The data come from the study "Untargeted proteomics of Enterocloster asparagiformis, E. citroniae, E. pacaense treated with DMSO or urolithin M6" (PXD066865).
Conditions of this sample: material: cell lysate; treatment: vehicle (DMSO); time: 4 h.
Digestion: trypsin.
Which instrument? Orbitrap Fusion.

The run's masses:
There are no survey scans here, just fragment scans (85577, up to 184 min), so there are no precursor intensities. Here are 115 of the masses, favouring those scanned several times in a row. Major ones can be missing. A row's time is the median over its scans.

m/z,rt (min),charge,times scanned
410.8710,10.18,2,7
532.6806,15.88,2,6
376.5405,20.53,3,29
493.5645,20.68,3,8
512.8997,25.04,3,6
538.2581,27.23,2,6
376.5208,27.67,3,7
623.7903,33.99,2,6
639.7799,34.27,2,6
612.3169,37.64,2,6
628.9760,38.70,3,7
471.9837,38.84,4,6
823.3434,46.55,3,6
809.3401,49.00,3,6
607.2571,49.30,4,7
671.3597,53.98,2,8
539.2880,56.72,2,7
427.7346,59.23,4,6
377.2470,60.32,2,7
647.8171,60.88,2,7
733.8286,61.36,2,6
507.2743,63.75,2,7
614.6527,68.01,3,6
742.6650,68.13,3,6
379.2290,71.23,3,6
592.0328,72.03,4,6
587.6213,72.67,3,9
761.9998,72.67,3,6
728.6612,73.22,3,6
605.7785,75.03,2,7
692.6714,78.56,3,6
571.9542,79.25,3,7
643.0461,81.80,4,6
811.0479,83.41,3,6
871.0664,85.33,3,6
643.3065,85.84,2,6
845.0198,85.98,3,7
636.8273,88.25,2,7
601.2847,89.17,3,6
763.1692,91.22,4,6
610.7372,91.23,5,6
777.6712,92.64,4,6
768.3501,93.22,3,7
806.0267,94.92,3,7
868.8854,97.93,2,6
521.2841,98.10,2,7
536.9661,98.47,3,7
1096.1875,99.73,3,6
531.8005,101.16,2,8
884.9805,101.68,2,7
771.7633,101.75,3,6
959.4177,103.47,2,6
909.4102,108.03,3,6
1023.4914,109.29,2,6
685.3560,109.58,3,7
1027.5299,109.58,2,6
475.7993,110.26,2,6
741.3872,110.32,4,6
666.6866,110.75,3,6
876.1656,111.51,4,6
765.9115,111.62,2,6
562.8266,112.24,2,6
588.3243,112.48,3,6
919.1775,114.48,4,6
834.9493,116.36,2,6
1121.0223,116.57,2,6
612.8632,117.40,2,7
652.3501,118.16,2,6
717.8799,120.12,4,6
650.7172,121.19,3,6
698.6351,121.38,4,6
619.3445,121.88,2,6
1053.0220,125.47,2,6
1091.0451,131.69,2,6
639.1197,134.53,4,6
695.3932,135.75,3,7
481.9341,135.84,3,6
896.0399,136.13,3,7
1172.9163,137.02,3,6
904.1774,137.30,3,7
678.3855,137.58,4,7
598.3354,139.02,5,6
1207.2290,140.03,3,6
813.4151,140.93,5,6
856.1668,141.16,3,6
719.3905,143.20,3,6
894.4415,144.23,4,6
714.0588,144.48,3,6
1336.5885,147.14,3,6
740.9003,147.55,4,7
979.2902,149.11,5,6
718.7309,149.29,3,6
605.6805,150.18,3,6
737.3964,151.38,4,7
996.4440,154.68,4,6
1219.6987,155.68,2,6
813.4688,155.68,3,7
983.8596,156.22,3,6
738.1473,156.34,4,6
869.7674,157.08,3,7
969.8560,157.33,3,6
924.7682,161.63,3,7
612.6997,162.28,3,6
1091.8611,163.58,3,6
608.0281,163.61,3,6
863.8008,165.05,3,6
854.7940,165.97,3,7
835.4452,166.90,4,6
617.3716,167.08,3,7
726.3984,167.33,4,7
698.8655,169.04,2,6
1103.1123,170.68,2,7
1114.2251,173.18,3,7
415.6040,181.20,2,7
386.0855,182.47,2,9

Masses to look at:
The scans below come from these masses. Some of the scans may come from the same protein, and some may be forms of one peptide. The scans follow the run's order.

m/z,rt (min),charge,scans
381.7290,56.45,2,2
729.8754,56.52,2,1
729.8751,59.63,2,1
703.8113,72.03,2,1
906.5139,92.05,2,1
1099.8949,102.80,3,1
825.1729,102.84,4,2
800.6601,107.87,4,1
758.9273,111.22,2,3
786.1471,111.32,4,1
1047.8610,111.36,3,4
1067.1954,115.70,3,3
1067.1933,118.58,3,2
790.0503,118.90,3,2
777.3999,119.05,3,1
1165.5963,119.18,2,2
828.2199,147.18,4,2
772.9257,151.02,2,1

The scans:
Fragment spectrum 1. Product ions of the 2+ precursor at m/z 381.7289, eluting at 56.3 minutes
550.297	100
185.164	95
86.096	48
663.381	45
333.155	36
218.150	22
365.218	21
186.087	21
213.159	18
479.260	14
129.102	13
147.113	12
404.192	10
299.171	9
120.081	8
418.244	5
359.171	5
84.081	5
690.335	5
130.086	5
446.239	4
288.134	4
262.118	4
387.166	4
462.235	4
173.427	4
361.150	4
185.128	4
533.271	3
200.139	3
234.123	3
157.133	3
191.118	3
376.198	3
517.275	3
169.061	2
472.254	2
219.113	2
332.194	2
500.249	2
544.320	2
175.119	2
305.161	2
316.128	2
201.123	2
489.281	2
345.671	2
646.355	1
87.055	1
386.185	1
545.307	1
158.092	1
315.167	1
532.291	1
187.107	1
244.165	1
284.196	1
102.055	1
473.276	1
Fragment matches:
147.11,y1
218.15,y2
365.22,y3
479.26,y4
550.30,y5
663.38,y6
332.19,y6++
213.16,b2
284.20,b3
545.31,b5
129.10,y1-H2O
130.09,y1-NH3
200.14,y2-H2O
201.12,y2-NH3
462.24,y4-NH3
533.27,y5-NH3
646.36,y6-NH3
185.16,a2
157.13,int LA-CO
158.09,int AN-CO
185.13,int LA
186.09,int AN
191.12,int FA-CO
219.11,int FA
234.12,int NF-CO
262.12,int NF
299.17,int LAN
333.16,int ANF
404.19,int ANFA
446.24,int LANF
84.08,imm K-NH3
86.10,imm L/I
87.06,imm N
120.08,imm F
Sequence: VLANFAK 0.99

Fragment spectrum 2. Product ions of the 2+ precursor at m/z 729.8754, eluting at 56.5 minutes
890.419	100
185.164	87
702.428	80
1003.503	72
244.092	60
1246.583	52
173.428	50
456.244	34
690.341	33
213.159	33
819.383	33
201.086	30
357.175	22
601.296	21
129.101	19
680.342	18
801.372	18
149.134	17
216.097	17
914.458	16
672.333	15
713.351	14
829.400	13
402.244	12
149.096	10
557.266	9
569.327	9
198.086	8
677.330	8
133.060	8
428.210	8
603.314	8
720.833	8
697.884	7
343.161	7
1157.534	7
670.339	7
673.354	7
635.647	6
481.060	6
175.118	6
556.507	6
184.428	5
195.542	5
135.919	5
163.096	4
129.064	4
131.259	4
Fragment matches:
603.31,y7
690.34,y8
819.38,y9
890.42,y10
1003.50,y11
1246.58,y13
680.34,y14++
213.16,b2
456.24,b4
569.33,b5
201.09,y2-H2O
343.16,y4-H2O
672.33,y8-H2O
801.37,y9-H2O
185.16,a2
129.06,int GA
216.10,int N(+0.98)Q-CO
244.09,int N(+0.98)Q
357.18,int IN(+0.98)Q
428.21,int N(+0.98)QIA
Sequence: VIN(+0.98)QIAESKGGAAEA 0.95 or VINQ(+0.98)IAESKGGAAEA 0.05

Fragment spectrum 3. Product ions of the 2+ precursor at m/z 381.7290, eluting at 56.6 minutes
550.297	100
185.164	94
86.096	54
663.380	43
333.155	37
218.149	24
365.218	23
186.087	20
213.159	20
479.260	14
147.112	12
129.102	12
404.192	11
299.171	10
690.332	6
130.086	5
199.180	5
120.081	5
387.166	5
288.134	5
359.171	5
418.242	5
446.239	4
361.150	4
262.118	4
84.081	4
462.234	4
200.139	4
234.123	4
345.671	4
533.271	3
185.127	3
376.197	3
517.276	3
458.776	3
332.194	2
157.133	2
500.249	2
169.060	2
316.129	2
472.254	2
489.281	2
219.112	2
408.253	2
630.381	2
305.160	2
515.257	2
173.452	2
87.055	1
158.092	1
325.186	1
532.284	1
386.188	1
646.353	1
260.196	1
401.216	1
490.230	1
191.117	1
The same precursor as scan 1 and at about the same time. The peaks in common include that scan's b2, y1, y2, y3, y4, y5, y6 and y6++.
Fragment matches:
147.11,y1
218.15,y2
365.22,y3
479.26,y4
550.30,y5
663.38,y6
332.19,y6++
213.16,b2
129.10,y1-H2O
130.09,y1-NH3
200.14,y2-H2O
462.23,y4-NH3
533.27,y5-NH3
646.35,y6-NH3
185.16,a2
157.13,int LA-CO
158.09,int AN-CO
185.13,int LA
186.09,int AN
191.12,int FA-CO
219.11,int FA
234.12,int NF-CO
262.12,int NF
299.17,int LAN
333.16,int ANF
404.19,int ANFA
446.24,int LANF
84.08,imm K-NH3
86.10,imm L/I
87.06,imm N
120.08,imm F
Sequence: VLANFAK 0.99

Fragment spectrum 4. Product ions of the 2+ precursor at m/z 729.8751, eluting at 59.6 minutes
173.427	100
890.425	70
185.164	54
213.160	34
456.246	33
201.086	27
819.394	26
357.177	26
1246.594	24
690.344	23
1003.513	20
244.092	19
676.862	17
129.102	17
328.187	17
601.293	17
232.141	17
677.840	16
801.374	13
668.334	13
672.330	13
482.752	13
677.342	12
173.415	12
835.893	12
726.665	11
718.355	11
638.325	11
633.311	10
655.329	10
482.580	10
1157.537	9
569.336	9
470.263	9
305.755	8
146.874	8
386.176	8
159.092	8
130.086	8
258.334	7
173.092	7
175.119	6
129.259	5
The same precursor as scan 2, but 3 min later. Shared peaks include that scan's b2, b4, b5, y8, y9, y10, y11 and y13.
Fragment matches:
690.34,y8
819.39,y9
890.43,y10
1003.51,y11
1246.59,y13
213.16,b2
328.19,b3
456.25,b4
569.34,b5
201.09,y2-H2O
672.33,y8-H2O
801.37,y9-H2O
185.16,a2
244.09,int N(+0.98)Q
357.18,int IN(+0.98)Q
470.26,int IN(+0.98)QI
Sequence: VIN(+0.98)QIAESKGGAAEA 0.90

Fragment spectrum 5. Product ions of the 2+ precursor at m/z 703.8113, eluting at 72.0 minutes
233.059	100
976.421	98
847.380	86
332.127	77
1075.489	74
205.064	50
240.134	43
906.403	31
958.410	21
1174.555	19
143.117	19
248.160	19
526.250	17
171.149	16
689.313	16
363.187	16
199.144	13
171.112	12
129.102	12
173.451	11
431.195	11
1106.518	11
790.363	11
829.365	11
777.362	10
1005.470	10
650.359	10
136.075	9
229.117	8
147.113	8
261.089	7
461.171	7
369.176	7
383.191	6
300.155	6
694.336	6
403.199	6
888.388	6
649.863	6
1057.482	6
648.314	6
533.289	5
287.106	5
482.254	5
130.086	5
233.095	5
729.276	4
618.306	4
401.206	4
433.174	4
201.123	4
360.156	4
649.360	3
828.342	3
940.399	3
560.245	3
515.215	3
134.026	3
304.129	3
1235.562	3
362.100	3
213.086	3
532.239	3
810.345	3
Fragment matches:
147.11,y1
248.16,y2
363.19,y3
526.25,y4
689.31,y5
790.36,y6
847.38,y7
976.42,y8
1075.49,y9
1174.56,y10
233.06,b2
332.13,b3
431.20,b4
129.10,y1-H2O
130.09,y1-NH3
829.37,y7-H2O
958.41,y8-H2O
1057.48,y9-H2O
205.06,a2
304.13,a3
403.20,a4
171.15,int VV-CO
199.14,int VV
201.12,int VE-CO
229.12,int VE
233.10,int C[+58.0055]V-CO
261.09,int C[+58.0055]V
360.16,int C[+58.0055]VV
136.08,imm Y
Sequence: AC[+58.0055]VVEGTYYDTK 0.90

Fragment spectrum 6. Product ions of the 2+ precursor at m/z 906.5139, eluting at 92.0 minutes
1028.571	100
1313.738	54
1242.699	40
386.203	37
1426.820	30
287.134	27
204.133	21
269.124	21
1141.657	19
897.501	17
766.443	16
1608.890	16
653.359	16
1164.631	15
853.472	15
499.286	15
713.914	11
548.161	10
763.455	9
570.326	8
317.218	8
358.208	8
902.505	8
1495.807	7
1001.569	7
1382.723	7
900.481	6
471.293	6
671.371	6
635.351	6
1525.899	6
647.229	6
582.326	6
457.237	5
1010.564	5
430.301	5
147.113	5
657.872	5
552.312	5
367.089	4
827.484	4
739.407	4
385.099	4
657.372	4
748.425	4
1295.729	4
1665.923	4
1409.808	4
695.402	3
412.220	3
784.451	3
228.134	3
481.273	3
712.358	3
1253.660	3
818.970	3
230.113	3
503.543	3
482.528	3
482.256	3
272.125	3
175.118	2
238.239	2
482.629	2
Fragment matches:
147.11,y1
204.13,y2
317.22,y3
430.30,y4
1028.57,y9
1141.66,y10
1242.70,y11
1313.74,y12
657.37,y12++
1426.82,y13
713.91,y13++
1525.90,y14
763.46,y14++
827.48,y15++
287.13,b3
386.20,b4
499.29,b5
570.33,b6
671.37,b7
784.45,b8
1382.72,b13
1495.81,b14
1608.89,b15
1665.92,b16
1010.56,y9-H2O
1295.73,y12-H2O
1409.81,y13-NH3
818.97,y15-NH3++
269.12,b3-H2O
481.27,b5-H2O
482.26,b5-NH3
552.31,b6-H2O
653.36,b7-H2O
766.44,b8-H2O
739.41,b14-H2O++
358.21,a4
471.29,a5
897.50,p-H2O++
228.13,int QV
230.11,int TQ
712.36,int PSREEL
657.87,y12++ 13C
Sequence: GTQVIATIPSREELLGK 0.99

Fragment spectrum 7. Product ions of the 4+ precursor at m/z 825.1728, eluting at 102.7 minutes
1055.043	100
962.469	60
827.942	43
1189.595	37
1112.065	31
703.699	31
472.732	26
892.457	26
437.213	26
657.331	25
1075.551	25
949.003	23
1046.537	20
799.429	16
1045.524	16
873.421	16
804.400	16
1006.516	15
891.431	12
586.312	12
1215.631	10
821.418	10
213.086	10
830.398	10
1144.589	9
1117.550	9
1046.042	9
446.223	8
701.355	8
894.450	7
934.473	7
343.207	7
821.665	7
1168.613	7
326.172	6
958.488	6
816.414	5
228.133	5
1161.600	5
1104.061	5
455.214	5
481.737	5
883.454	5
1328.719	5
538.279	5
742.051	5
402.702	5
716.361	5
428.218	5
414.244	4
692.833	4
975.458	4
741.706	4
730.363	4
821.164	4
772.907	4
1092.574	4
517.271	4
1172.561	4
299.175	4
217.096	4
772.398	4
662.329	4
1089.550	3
Fragment matches:
343.21,y3
414.24,y4
701.36,y7
830.40,y8
958.49,y9
1045.52,y10
1144.59,y11
1215.63,y12
1328.72,y13
799.43,y16++
827.94,y17++
892.46,y18++
949.00,y19++
1006.52,y20++
1055.04,y21++
703.70,y21+++
1112.07,y22++
741.71,y22+++
1168.61,y23++
657.33,b7
804.40,b8
402.70,b8++
891.43,b9
446.22,b9++
962.47,b10
481.74,b10++
1075.55,b11
538.28,b11++
1189.60,b12
883.45,y18-H2O++
1046.04,y21-H2O++
1046.54,y21-NH3++
873.42,b9-H2O
437.21,b9-H2O++
472.73,b10-H2O++
1172.56,b12-NH3
692.83,b14-NH3++
934.47,a10
1161.60,a12
213.09,int PD
228.13,int LN
326.17,int PDL
455.21,int PDLE
Sequence: RAAEGTAFSALNPDLEGPTALAVSKEDATAPAR 0.99

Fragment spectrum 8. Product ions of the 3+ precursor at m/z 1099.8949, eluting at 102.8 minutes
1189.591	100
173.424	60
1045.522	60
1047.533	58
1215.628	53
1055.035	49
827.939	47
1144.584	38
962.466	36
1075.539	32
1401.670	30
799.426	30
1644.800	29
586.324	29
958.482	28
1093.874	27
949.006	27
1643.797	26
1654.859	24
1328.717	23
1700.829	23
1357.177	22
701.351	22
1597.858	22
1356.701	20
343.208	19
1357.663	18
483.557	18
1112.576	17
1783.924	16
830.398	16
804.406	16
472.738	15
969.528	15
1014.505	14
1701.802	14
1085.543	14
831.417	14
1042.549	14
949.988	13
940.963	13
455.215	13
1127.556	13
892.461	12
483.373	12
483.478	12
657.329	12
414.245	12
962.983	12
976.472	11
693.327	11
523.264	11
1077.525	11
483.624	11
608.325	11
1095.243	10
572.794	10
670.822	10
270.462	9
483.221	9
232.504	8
Same neutral mass as scan 7, in a different charge state and at about the same time. The peaks in common include that scan's y11, y12, y13, y16++, y17++, y18++, y19++ and y21++.
Fragment matches:
343.21,y3
414.25,y4
586.32,y6
701.35,y7
830.40,y8
958.48,y9
1045.52,y10
523.26,y10++
1144.58,y11
572.79,y11++
1215.63,y12
608.33,y12++
1328.72,y13
1597.86,y16
799.43,y16++
1654.86,y17
827.94,y17++
1783.92,y18
892.46,y18++
949.01,y19++
1055.04,y21++
657.33,b7
804.41,b8
962.47,b10
1075.54,b11
1189.59,b12
1401.67,b14
1643.80,b16
1700.83,b17
1077.53,b22++
1356.70,b27++
1127.56,y11-NH3
472.74,b10-H2O++
940.96,b19-H2O++
976.47,b20-H2O++
1093.87,p-H2O+++
455.22,int PDLE
1644.80,b16 13C
Sequence: RAAEGTAFSALNPDLEGPTALAVSKEDATAPAR 0.99

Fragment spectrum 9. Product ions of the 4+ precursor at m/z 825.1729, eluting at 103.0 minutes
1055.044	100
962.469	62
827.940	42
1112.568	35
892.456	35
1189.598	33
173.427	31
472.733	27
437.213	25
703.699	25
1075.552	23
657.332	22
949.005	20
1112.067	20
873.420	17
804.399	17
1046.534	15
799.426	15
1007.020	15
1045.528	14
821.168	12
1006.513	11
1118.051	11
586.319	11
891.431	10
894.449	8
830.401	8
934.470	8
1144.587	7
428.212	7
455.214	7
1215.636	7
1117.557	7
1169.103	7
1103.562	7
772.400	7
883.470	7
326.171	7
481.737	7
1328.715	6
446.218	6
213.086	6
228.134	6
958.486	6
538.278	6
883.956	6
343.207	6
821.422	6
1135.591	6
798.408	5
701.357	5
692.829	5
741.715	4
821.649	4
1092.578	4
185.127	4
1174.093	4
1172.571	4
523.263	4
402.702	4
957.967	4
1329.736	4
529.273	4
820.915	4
Same neutral mass as scan 8, in a different charge state and at about the same time. Shared peaks include that scan's y11, y12, y13, y16++, y17++, y18++, y19++ and y21++.
Fragment matches:
343.21,y3
701.36,y7
830.40,y8
958.49,y9
1045.53,y10
523.26,y10++
1144.59,y11
1215.64,y12
1328.72,y13
799.43,y16++
827.94,y17++
892.46,y18++
949.01,y19++
1006.51,y20++
1055.04,y21++
703.70,y21+++
1112.07,y22++
741.72,y22+++
657.33,b7
804.40,b8
402.70,b8++
891.43,b9
446.22,b9++
962.47,b10
481.74,b10++
1075.55,b11
538.28,b11++
1189.60,b12
883.47,y18-H2O++
883.96,y18-NH3++
1046.53,y21-NH3++
1103.56,y22-NH3++
873.42,b9-H2O
437.21,b9-H2O++
472.73,b10-H2O++
529.27,b11-H2O++
1172.57,b12-NH3
692.83,b14-NH3++
934.47,a10
820.92,p-NH3++++
185.13,int AL
213.09,int PD
228.13,int LN
326.17,int PDL
455.21,int PDLE
821.17,p-NH3++++ 13C
821.42,p-NH3++++ 13C2
1007.02,y20++ 13C
1112.57,y22++ 13C
Sequence: RAAEGTAFSALNPDLEGPTALAVSKEDATAPAR 0.99

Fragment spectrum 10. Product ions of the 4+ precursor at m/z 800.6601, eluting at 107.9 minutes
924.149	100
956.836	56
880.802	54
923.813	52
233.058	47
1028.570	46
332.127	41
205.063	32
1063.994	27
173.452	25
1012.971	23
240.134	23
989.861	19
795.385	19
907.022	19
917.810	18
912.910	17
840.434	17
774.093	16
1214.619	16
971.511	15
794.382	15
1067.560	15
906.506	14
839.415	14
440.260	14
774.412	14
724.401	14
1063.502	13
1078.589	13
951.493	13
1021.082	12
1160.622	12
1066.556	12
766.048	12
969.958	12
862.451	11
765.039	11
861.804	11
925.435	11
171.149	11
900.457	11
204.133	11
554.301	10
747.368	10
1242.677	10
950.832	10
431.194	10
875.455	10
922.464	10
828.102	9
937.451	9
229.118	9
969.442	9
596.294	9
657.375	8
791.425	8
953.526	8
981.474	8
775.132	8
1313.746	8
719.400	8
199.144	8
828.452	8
Relative to scan 5, this peptide measures about 1793.00 Da heavier. The peaks in common include that scan's b2, b3 and b4.
Fragment matches:
204.13,y2
1028.57,y9
1313.75,y12
657.38,y12++
906.51,y17++
1021.08,y19++
1078.59,y20++
719.40,y20+++
828.10,y22+++
861.80,y23+++
880.80,y24+++
923.81,y25+++
956.84,y26+++
989.86,y27+++
233.06,b2
332.13,b3
431.19,b4
205.06,a2
924.15,y25+++ 13C
Sequence: AC[+58.0055]VVEGTYYDTKGTQVIATIPSREELLGK 0.90

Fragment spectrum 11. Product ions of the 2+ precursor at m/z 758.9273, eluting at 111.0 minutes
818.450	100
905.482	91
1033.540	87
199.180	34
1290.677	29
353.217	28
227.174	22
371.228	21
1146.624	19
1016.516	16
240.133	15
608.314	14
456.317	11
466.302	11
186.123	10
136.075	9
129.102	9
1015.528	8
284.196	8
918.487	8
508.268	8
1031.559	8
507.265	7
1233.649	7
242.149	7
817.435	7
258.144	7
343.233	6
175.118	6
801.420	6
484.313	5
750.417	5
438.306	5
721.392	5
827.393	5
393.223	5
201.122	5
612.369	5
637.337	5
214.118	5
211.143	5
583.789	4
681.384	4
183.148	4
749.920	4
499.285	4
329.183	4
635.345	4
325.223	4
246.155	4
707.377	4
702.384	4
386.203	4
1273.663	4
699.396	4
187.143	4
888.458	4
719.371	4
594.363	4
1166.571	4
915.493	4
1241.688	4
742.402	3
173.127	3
Fragment matches:
175.12,y1
246.16,y2
393.22,y3
507.27,y4
608.31,y5
721.39,y6
818.45,y7
905.48,y8
1033.54,y9
1146.62,y10
1233.65,y11
1290.68,y12
702.38,y13++
227.17,b2
284.20,b3
371.23,b4
484.31,b5
612.37,b6
699.40,b7
801.42,y7-NH3
888.46,y8-NH3
1015.53,y9-H2O
1016.52,y9-NH3
508.27,y9-H2O++
353.22,b4-H2O
466.30,b5-H2O
594.36,b6-H2O
681.38,b7-H2O
199.18,a2
343.23,a4
456.32,a5
749.92,p-H2O++
750.42,p-NH3++
173.13,int SI-CO
183.15,int PI-CO
201.12,int SI
211.14,int PI
240.13,int LGS-H2O
242.15,int IQ
258.14,int LGS
329.18,int SIQ
386.20,int GSIQ
Sequence: LLGSIQSPITNFAR 0.99

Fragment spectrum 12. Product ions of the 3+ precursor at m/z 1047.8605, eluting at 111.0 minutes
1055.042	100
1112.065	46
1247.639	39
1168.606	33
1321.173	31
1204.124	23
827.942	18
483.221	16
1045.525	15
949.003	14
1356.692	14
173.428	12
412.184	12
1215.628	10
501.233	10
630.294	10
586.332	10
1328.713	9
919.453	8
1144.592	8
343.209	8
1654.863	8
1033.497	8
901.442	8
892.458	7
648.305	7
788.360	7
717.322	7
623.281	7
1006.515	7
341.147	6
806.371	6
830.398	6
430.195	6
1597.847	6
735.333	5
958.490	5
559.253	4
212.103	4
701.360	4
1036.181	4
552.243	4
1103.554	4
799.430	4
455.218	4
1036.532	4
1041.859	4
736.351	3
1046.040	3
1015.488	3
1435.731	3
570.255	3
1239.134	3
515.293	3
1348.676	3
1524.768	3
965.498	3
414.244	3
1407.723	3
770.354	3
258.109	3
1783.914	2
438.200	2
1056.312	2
Compared with scan 7, the neutral mass is about 156.10 Da lighter. The peaks in common include scan 7's y16++, y17++, y18++, y19++, y20++, y21++, y22++ and y23++. Moved by the same mass: that scan's b7 to 501.23 (b6 here), b8 to 648.31 (b7 here), b9 to 735.33 (b8 here), b10 to 806.37 (b9 here), b11 to 919.45 (b10 here).
Fragment matches:
343.21,y3
414.24,y4
515.29,y5
586.33,y6
701.36,y7
830.40,y8
958.49,y9
1045.53,y10
1144.59,y11
1215.63,y12
1328.71,y13
1597.85,y16
799.43,y16++
1654.86,y17
827.94,y17++
1783.91,y18
892.46,y18++
949.00,y19++
1006.52,y20++
1055.04,y21++
1112.07,y22++
1168.61,y23++
1204.12,y24++
1247.64,y25++
1321.17,y26++
1356.69,y27++
1435.73,y29++
430.20,b5
501.23,b6
648.31,b7
735.33,b8
806.37,b9
919.45,b10
1033.50,b11
1046.04,y21-H2O++
1103.55,y22-NH3++
1239.13,y25-NH3++
412.18,b5-H2O
483.22,b6-H2O
630.29,b7-H2O
717.32,b8-H2O
788.36,b9-H2O
901.44,b10-H2O
1015.49,b11-H2O
1041.86,p-H2O+++
212.10,int NP
258.11,int AEG
Sequence: AAEGTAFSALNPDLEGPTALAVSKEDATAPAR 0.99

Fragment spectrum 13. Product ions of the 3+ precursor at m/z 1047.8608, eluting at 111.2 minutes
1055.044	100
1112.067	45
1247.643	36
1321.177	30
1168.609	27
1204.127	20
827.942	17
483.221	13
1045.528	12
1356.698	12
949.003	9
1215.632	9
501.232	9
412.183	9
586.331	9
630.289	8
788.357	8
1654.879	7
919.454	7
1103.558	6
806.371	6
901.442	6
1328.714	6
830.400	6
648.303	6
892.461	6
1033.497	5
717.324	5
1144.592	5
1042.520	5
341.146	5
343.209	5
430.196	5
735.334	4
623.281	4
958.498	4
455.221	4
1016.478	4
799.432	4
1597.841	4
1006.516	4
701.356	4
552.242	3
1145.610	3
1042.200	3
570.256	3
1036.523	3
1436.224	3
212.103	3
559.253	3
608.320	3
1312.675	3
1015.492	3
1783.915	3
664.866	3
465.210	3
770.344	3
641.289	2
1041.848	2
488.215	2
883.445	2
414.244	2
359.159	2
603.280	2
The same precursor as scan 12 and at about the same time. Shared peaks include that scan's y20++, y21++, y22++, y23++, y24++, y25++, y26++ and y27++.
Fragment matches:
343.21,y3
414.24,y4
586.33,y6
701.36,y7
830.40,y8
958.50,y9
1045.53,y10
1144.59,y11
1215.63,y12
608.32,y12++
1328.71,y13
664.87,y13++
1597.84,y16
799.43,y16++
1654.88,y17
827.94,y17++
1783.92,y18
892.46,y18++
949.00,y19++
1006.52,y20++
1055.04,y21++
1112.07,y22++
1168.61,y23++
1204.13,y24++
1247.64,y25++
1321.18,y26++
1356.70,y27++
430.20,b5
501.23,b6
648.30,b7
735.33,b8
806.37,b9
919.45,b10
1033.50,b11
1103.56,y22-NH3++
1312.68,y26-NH3++
412.18,b5-H2O
483.22,b6-H2O
630.29,b7-H2O
717.32,b8-H2O
788.36,b9-H2O
901.44,b10-H2O
1015.49,b11-H2O
1016.48,b11-NH3
1041.85,p-H2O+++
212.10,int NP
359.16,int AEGT
Sequence: AAEGTAFSALNPDLEGPTALAVSKEDATAPAR 0.99

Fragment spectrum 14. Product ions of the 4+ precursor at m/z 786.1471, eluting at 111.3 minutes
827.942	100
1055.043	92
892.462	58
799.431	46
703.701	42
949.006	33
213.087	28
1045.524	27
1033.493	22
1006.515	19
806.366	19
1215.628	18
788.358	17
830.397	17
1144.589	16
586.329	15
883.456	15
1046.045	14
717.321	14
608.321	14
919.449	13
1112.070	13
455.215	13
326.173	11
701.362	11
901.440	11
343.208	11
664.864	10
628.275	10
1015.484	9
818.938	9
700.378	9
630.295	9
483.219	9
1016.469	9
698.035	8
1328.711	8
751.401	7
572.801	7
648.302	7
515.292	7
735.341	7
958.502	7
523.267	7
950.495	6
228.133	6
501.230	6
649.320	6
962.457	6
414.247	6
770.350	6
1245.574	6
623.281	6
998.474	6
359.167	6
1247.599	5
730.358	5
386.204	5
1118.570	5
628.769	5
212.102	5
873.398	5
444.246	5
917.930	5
The same neutral mass as scan 12, in a different charge state and at about the same time. Shared peaks include that scan's y13, y16++, y17++, y18++, y19++, y20++, y21++ and y22++.
Fragment matches:
343.21,y3
414.25,y4
515.29,y5
586.33,y6
701.36,y7
830.40,y8
958.50,y9
1045.52,y10
523.27,y10++
1144.59,y11
572.80,y11++
1215.63,y12
608.32,y12++
1328.71,y13
664.86,y13++
700.38,y14++
799.43,y16++
827.94,y17++
892.46,y18++
949.01,y19++
1006.52,y20++
1055.04,y21++
703.70,y21+++
1112.07,y22++
501.23,b6
648.30,b7
735.34,b8
806.37,b9
919.45,b10
1033.49,b11
1245.57,b13
818.94,y17-H2O++
883.46,y18-H2O++
1046.05,y21-H2O++
483.22,b6-H2O
630.30,b7-H2O
717.32,b8-H2O
788.36,b9-H2O
901.44,b10-H2O
1015.48,b11-H2O
1016.47,b11-NH3
212.10,int NP
213.09,int PD
228.13,int LN
326.17,int PDL
386.20,int SALN
444.25,int VSKE
455.22,int PDLE
Sequence: AAEGTAFSALNPDLEGPTALAVSKEDATAPAR 0.99

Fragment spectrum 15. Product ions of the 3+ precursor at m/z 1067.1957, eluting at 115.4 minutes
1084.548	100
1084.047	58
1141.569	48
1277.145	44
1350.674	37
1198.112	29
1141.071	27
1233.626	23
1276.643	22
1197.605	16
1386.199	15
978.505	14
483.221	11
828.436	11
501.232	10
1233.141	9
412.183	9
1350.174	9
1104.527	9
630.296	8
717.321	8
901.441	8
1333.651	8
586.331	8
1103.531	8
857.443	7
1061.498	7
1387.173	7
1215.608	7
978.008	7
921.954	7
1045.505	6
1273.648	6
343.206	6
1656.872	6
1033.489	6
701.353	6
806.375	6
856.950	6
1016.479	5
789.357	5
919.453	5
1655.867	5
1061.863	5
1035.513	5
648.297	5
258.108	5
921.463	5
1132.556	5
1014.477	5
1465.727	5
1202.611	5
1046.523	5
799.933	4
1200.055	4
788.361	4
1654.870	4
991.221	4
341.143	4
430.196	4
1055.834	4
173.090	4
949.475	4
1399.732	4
Relative to scan 13, this peptide measures about 58.00 Da heavier. The peaks in common include scan 13's b6, b7, b9, b10, b11, y3, y6 and y7. Moved by the same mass, divided by the ion's charge: that scan's y10 to 1103.53, y11 to 1202.61, y12 to 1273.65, y16 to 1655.87, y16++ to 828.44.
Fragment matches:
343.21,y3
586.33,y6
701.35,y7
1103.53,y10
1202.61,y11
1273.65,y12
1655.87,y16
828.44,y16++
856.95,y17++
921.46,y18++
978.01,y19++
1035.51,y20++
1084.05,y21++
1141.07,y22++
1197.61,y23++
1233.14,y24++
1276.64,y25++
1350.17,y26++
430.20,b5
501.23,b6
648.30,b7
806.38,b9
919.45,b10
1033.49,b11
1132.56,y22-NH3++
412.18,b5-H2O
483.22,b6-H2O
630.30,b7-H2O
717.32,b8-H2O
788.36,b9-H2O
901.44,b10-H2O
1016.48,b11-NH3
258.11,int AEG
978.51,y19++ 13C
1084.55,y21++ 13C
1104.53,y10 13C
1141.57,y22++ 13C
1198.11,y23++ 13C
1277.15,y25++ 13C
1656.87,y16 13C
Sequence: AAEGTAFSALNPDLEGPTALAVSK(+58.01)EDATAPAR 0.70 or other 0.30

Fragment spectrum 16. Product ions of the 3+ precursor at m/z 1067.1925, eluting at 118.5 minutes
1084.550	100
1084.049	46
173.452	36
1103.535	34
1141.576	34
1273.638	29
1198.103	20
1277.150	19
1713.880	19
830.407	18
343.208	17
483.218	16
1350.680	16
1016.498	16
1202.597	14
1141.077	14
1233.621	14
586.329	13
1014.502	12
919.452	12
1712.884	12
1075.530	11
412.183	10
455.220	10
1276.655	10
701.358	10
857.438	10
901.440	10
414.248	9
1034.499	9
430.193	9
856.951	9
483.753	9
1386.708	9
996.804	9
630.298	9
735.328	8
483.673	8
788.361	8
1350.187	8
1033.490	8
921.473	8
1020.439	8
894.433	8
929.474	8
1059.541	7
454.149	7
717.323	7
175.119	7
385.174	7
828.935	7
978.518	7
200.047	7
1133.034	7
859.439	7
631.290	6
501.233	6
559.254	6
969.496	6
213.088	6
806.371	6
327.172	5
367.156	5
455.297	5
Compared with scan 13, the neutral mass is about 58.00 Da heavier. Shared peaks include that scan's b9, b10, b11, y3, y4, y6, y7 and y8. Shifted by that mass: scan 13's y9 to 1016.50, y10 to 1103.54, y11 to 1202.60, y12 to 1273.64, y13 to 1386.71.
Fragment matches:
175.12,y1
343.21,y3
414.25,y4
586.33,y6
701.36,y7
830.41,y8
1016.50,y9
1103.54,y10
1202.60,y11
1273.64,y12
1386.71,y13
1712.88,y17
856.95,y17++
921.47,y18++
1084.05,y21++
1141.08,y22++
1276.66,y25++
1350.19,y26++
430.19,b5
501.23,b6
735.33,b8
806.37,b9
919.45,b10
1033.49,b11
969.50,y19-NH3++
1075.53,y21-NH3++
412.18,b5-H2O
483.22,b6-H2O
630.30,b7-H2O
717.32,b8-H2O
788.36,b9-H2O
901.44,b10-H2O
213.09,int PD
385.17,int EGPT
1034.50,b11 13C
1084.55,y21++ 13C
1141.58,y22++ 13C
1277.15,y25++ 13C
1350.68,y26++ 13C
1713.88,y17 13C
Sequence: AAEGTAFSALNPDLEGPTALAVSK(+58.01)EDATAPAR 0.75 or other 0.25

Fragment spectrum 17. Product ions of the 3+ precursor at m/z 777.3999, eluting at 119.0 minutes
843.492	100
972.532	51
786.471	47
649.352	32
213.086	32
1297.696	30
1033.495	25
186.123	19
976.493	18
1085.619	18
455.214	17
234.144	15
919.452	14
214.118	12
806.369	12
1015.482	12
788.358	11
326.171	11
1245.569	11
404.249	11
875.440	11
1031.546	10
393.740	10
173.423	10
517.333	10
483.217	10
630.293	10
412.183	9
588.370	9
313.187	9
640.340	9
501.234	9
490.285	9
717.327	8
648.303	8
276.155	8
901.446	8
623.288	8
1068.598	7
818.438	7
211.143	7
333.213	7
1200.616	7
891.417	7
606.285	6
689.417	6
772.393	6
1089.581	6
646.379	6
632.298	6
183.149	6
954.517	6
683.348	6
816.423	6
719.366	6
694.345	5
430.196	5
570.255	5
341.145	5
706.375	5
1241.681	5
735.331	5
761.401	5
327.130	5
Against scan 14, this peptide measures about 811.38 Da lighter. Shared peaks include that scan's b6, b7, b8, b9, b10, b11 and b13. Moved by the same mass, divided by the ion's charge: scan 14's y10 to 234.14 (y2 here), y11 to 333.21 (y3 here), y12 to 404.25 (y4 here), y13 to 517.33 (y5 here), y16++ to 393.74 (y8++ here).
Fragment matches:
234.14,y2
333.21,y3
404.25,y4
517.33,y5
588.37,y6
689.42,y7
786.47,y8
393.74,y8++
843.49,y9
972.53,y10
1085.62,y11
1297.70,y13
649.35,y13++
706.38,y14++
430.20,b5
501.23,b6
648.30,b7
735.33,b8
806.37,b9
919.45,b10
1033.50,b11
1245.57,b13
954.52,y10-H2O
1068.60,y11-NH3
412.18,b5-H2O
483.22,b6-H2O
630.29,b7-H2O
788.36,b9-H2O
901.45,b10-H2O
1015.48,b11-H2O
213.09,int PD
326.17,int PDL
327.13,int NPD
455.21,int PDLE
Sequence: AAEGTAFSALNPDLEGPTALAVSK 0.99

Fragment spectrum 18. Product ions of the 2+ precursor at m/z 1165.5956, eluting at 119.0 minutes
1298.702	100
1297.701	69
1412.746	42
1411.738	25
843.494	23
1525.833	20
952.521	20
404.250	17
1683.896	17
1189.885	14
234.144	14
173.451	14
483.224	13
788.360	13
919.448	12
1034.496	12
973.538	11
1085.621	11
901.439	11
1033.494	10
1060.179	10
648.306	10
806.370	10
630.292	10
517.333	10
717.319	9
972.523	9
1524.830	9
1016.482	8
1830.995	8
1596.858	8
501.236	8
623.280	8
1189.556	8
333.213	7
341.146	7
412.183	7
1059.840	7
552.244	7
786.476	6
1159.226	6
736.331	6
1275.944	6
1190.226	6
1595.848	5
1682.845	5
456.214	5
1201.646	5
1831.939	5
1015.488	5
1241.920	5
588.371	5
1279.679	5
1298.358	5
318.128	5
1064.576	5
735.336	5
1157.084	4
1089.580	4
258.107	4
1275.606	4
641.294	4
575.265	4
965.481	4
Same neutral mass as scan 17, at another charge and at about the same time. Recurring here: scan 17's y4, y5, y6, y8, y9, y10, y11 and y13.
Fragment matches:
234.14,y2
333.21,y3
404.25,y4
517.33,y5
588.37,y6
786.48,y8
843.49,y9
972.52,y10
1085.62,y11
1297.70,y13
1411.74,y14
1524.83,y15
1595.85,y16
501.24,b6
648.31,b7
735.34,b8
806.37,b9
919.45,b10
1033.49,b11
1279.68,y13-H2O
412.18,b5-H2O
483.22,b6-H2O
630.29,b7-H2O
717.32,b8-H2O
788.36,b9-H2O
901.44,b10-H2O
1015.49,b11-H2O
1016.48,b11-NH3
1157.08,p-NH3++
258.11,int AEG
1034.50,b11 13C
1298.70,y13 13C
1412.75,y14 13C
1596.86,y16 13C
Sequence: AAEGTAFSALNPDLEGPTALAVSK 0.99

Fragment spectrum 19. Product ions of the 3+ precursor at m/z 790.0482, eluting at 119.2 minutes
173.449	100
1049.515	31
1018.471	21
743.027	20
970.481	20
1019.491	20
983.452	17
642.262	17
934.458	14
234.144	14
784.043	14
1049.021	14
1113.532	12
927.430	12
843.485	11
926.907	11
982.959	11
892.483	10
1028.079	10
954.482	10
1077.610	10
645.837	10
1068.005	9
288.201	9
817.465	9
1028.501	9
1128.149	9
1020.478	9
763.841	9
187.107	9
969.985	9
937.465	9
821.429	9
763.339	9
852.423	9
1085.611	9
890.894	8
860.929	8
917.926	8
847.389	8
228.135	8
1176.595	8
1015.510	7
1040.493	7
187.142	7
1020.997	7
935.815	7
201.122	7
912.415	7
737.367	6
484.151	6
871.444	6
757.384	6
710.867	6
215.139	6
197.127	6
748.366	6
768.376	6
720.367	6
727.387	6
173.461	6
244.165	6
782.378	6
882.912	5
Fragment matches:
234.14,y2
843.49,y9
1085.61,y11
860.93,y17++
934.46,y18++
969.99,y19++
1049.02,y21++
1113.53,y22++
852.42,y17-NH3++
1040.49,y21-NH3++
784.04,p-H2O+++
970.48,y19++ 13C
1049.52,y21++ 13C
Sequence: AAEGTAFSALNPDLEGPTALAVSK with a calcium ion in place of two protons (+37.947 Da) (unlocalised) 0.40 or other 0.60

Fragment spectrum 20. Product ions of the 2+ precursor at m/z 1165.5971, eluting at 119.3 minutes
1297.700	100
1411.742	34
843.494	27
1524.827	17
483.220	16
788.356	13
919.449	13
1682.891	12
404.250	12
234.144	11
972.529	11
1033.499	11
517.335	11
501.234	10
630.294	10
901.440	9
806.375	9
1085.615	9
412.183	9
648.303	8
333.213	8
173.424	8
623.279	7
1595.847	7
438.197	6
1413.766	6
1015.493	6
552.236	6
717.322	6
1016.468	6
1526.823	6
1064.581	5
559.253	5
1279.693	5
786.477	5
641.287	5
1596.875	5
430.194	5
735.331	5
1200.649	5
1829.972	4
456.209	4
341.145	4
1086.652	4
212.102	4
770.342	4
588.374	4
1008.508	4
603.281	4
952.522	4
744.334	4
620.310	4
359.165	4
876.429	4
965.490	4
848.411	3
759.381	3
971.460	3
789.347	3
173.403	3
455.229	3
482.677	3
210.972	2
The same neutral mass as scan 17, in a different charge state and at about the same time. The peaks in common include that scan's y4, y5, y6, y8, y9, y10, y11 and y13.
Fragment matches:
234.14,y2
333.21,y3
404.25,y4
517.34,y5
588.37,y6
786.48,y8
843.49,y9
972.53,y10
1085.62,y11
1200.65,y12
1297.70,y13
1411.74,y14
1524.83,y15
1595.85,y16
1682.89,y17
1829.97,y18
430.19,b5
501.23,b6
648.30,b7
735.33,b8
806.38,b9
919.45,b10
1033.50,b11
1279.69,y13-H2O
412.18,b5-H2O
483.22,b6-H2O
630.29,b7-H2O
717.32,b8-H2O
788.36,b9-H2O
901.44,b10-H2O
1015.49,b11-H2O
1016.47,b11-NH3
212.10,int NP
Sequence: AAEGTAFSALNPDLEGPTALAVSK 0.99

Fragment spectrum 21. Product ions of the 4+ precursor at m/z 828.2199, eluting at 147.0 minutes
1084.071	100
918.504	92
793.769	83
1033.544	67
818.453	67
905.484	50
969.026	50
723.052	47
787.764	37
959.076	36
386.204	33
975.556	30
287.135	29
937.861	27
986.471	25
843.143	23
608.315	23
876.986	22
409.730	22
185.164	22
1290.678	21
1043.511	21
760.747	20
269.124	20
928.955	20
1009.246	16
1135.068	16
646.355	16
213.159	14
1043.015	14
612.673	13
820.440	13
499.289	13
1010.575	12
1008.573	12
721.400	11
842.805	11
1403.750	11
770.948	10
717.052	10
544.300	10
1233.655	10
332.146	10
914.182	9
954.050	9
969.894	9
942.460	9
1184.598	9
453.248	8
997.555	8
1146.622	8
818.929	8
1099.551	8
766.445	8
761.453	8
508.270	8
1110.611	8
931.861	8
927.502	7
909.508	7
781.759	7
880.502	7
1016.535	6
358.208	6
Relative to scan 6, the neutral mass is about 1497.84 Da heavier. Shared peaks include that scan's b3, b4 and b5.
Fragment matches:
608.32,y5
721.40,y6
818.45,y7
409.73,y7++
905.48,y8
453.25,y8++
1033.54,y9
1146.62,y10
1233.66,y11
1290.68,y12
1403.75,y13
842.81,y23+++
880.50,y24+++
914.18,y25+++
937.86,y26+++
975.56,y27+++
1008.57,y28+++
287.14,b3
386.20,b4
499.29,b5
954.05,b18++
508.27,y9-H2O++
269.12,b3-H2O
766.45,b8-H2O
358.21,a4
843.14,y23+++ 13C
Sequence: GTQVIATIPSREELLGKLLGSIQSPITNFAR 0.99

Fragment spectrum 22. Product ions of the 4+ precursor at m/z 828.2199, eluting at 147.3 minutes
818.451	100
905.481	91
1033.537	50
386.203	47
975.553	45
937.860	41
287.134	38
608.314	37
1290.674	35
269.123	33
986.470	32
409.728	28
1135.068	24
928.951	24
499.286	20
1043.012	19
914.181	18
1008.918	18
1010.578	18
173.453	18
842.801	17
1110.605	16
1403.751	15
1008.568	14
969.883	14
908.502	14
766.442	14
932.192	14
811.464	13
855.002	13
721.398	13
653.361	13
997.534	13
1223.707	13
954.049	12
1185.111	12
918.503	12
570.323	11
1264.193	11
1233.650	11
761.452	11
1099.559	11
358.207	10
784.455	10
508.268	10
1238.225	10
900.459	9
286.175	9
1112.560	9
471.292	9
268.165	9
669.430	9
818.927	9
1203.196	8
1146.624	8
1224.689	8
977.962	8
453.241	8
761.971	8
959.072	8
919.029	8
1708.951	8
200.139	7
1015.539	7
Same precursor as scan 21 and at about the same time. Recurring here: that scan's y11, y12, y13, y23+++, y25+++, y26+++, y27+++ and y28+++.
Fragment matches:
608.31,y5
721.40,y6
818.45,y7
409.73,y7++
905.48,y8
453.24,y8++
1033.54,y9
1146.62,y10
1233.65,y11
1290.67,y12
1403.75,y13
842.80,y23+++
914.18,y25+++
937.86,y26+++
975.55,y27+++
1008.57,y28+++
287.13,b3
386.20,b4
499.29,b5
570.32,b6
784.46,b8
954.05,b18++
1203.20,b23++
508.27,y9-H2O++
269.12,b3-H2O
653.36,b7-H2O
766.44,b8-H2O
358.21,a4
471.29,a5
268.17,int IAT-H2O
286.18,int IAT
Sequence: GTQVIATIPSREELLGKLLGSIQSPITNFAR 0.90

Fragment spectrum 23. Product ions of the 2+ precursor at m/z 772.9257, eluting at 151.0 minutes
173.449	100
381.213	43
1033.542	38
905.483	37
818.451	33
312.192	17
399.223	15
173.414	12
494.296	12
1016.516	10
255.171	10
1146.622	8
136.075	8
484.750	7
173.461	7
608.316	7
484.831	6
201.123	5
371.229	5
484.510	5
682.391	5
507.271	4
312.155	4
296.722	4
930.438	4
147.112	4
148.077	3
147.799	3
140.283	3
Relative to scan 11, this peptide measures about 28.00 Da heavier. Recurring here: scan 11's y4, y5, y7, y8, y9 and y10. Moved by the same mass: that scan's b2 to 255.17, b3 to 312.19, b4 to 399.22.
Fragment matches:
507.27,y4
608.32,y5
818.45,y7
905.48,y8
1033.54,y9
1146.62,y10
255.17,b2
312.19,b3
399.22,b4
1016.52,y9-NH3
381.21,b4-H2O
494.30,b5-H2O
371.23,a4
201.12,int SI
Sequence: (+27.99)-LLGSIQSPITNFAR 0.90

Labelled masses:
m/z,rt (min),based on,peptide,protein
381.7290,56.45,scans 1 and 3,VLANFAK,rplJ
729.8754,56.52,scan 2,VIN(+0.98)QIAESKGGAAEA (site uncertain),rplJ
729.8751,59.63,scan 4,VIN(+0.98)QIAESKGGAAEA,rplJ
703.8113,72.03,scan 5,AC[+58.0055]VVEGTYYDTK,rplJ
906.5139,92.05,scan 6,GTQVIATIPSREELLGK,rplJ
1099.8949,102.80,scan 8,RAAEGTAFSALNPDLEGPTALAVSKEDATAPAR,rplJ
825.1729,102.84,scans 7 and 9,RAAEGTAFSALNPDLEGPTALAVSKEDATAPAR,rplJ
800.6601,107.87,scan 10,AC[+58.0055]VVEGTYYDTKGTQVIATIPSREELLGK,rplJ
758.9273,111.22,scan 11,LLGSIQSPITNFAR,rplJ
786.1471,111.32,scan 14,AAEGTAFSALNPDLEGPTALAVSKEDATAPAR,rplJ
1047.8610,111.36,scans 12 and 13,AAEGTAFSALNPDLEGPTALAVSKEDATAPAR,rplJ
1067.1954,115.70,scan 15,AAEGTAFSALNPDLEGPTALAVSK(+58.01)EDATAPAR (uncertain),"rplJ, if the peptide is right"
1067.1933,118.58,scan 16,AAEGTAFSALNPDLEGPTALAVSK(+58.01)EDATAPAR (uncertain),"rplJ, if the peptide is right"
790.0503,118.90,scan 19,"AAEGTAFSALNPDLEGPTALAVSK plus a calcium ion in place of two protons (+37.947 Da), site not determined (only a guess)","rplJ, if the peptide is right"
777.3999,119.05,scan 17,AAEGTAFSALNPDLEGPTALAVSK,rplJ
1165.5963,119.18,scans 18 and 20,AAEGTAFSALNPDLEGPTALAVSK,rplJ
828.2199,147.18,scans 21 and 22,GTQVIATIPSREELLGKLLGSIQSPITNFAR,rplJ
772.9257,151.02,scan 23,(+27.99)-LLGSIQSPITNFAR,rplJ

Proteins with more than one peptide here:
- Scans 1, 2, 3, 4, 5, 6, 7, 8, 9, 10, 11, 12, 13, 14, 17, 18, 20, 21, 22 and 23: 10 peptides of Large ribosomal subunit protein uL10 (rplJ, C0DBQ7, [Clostridium] asparagiforme). These scans cover residues 61-100 and 109-166 of its 166 residues. Scans 15, 16 and 19 may belong here too.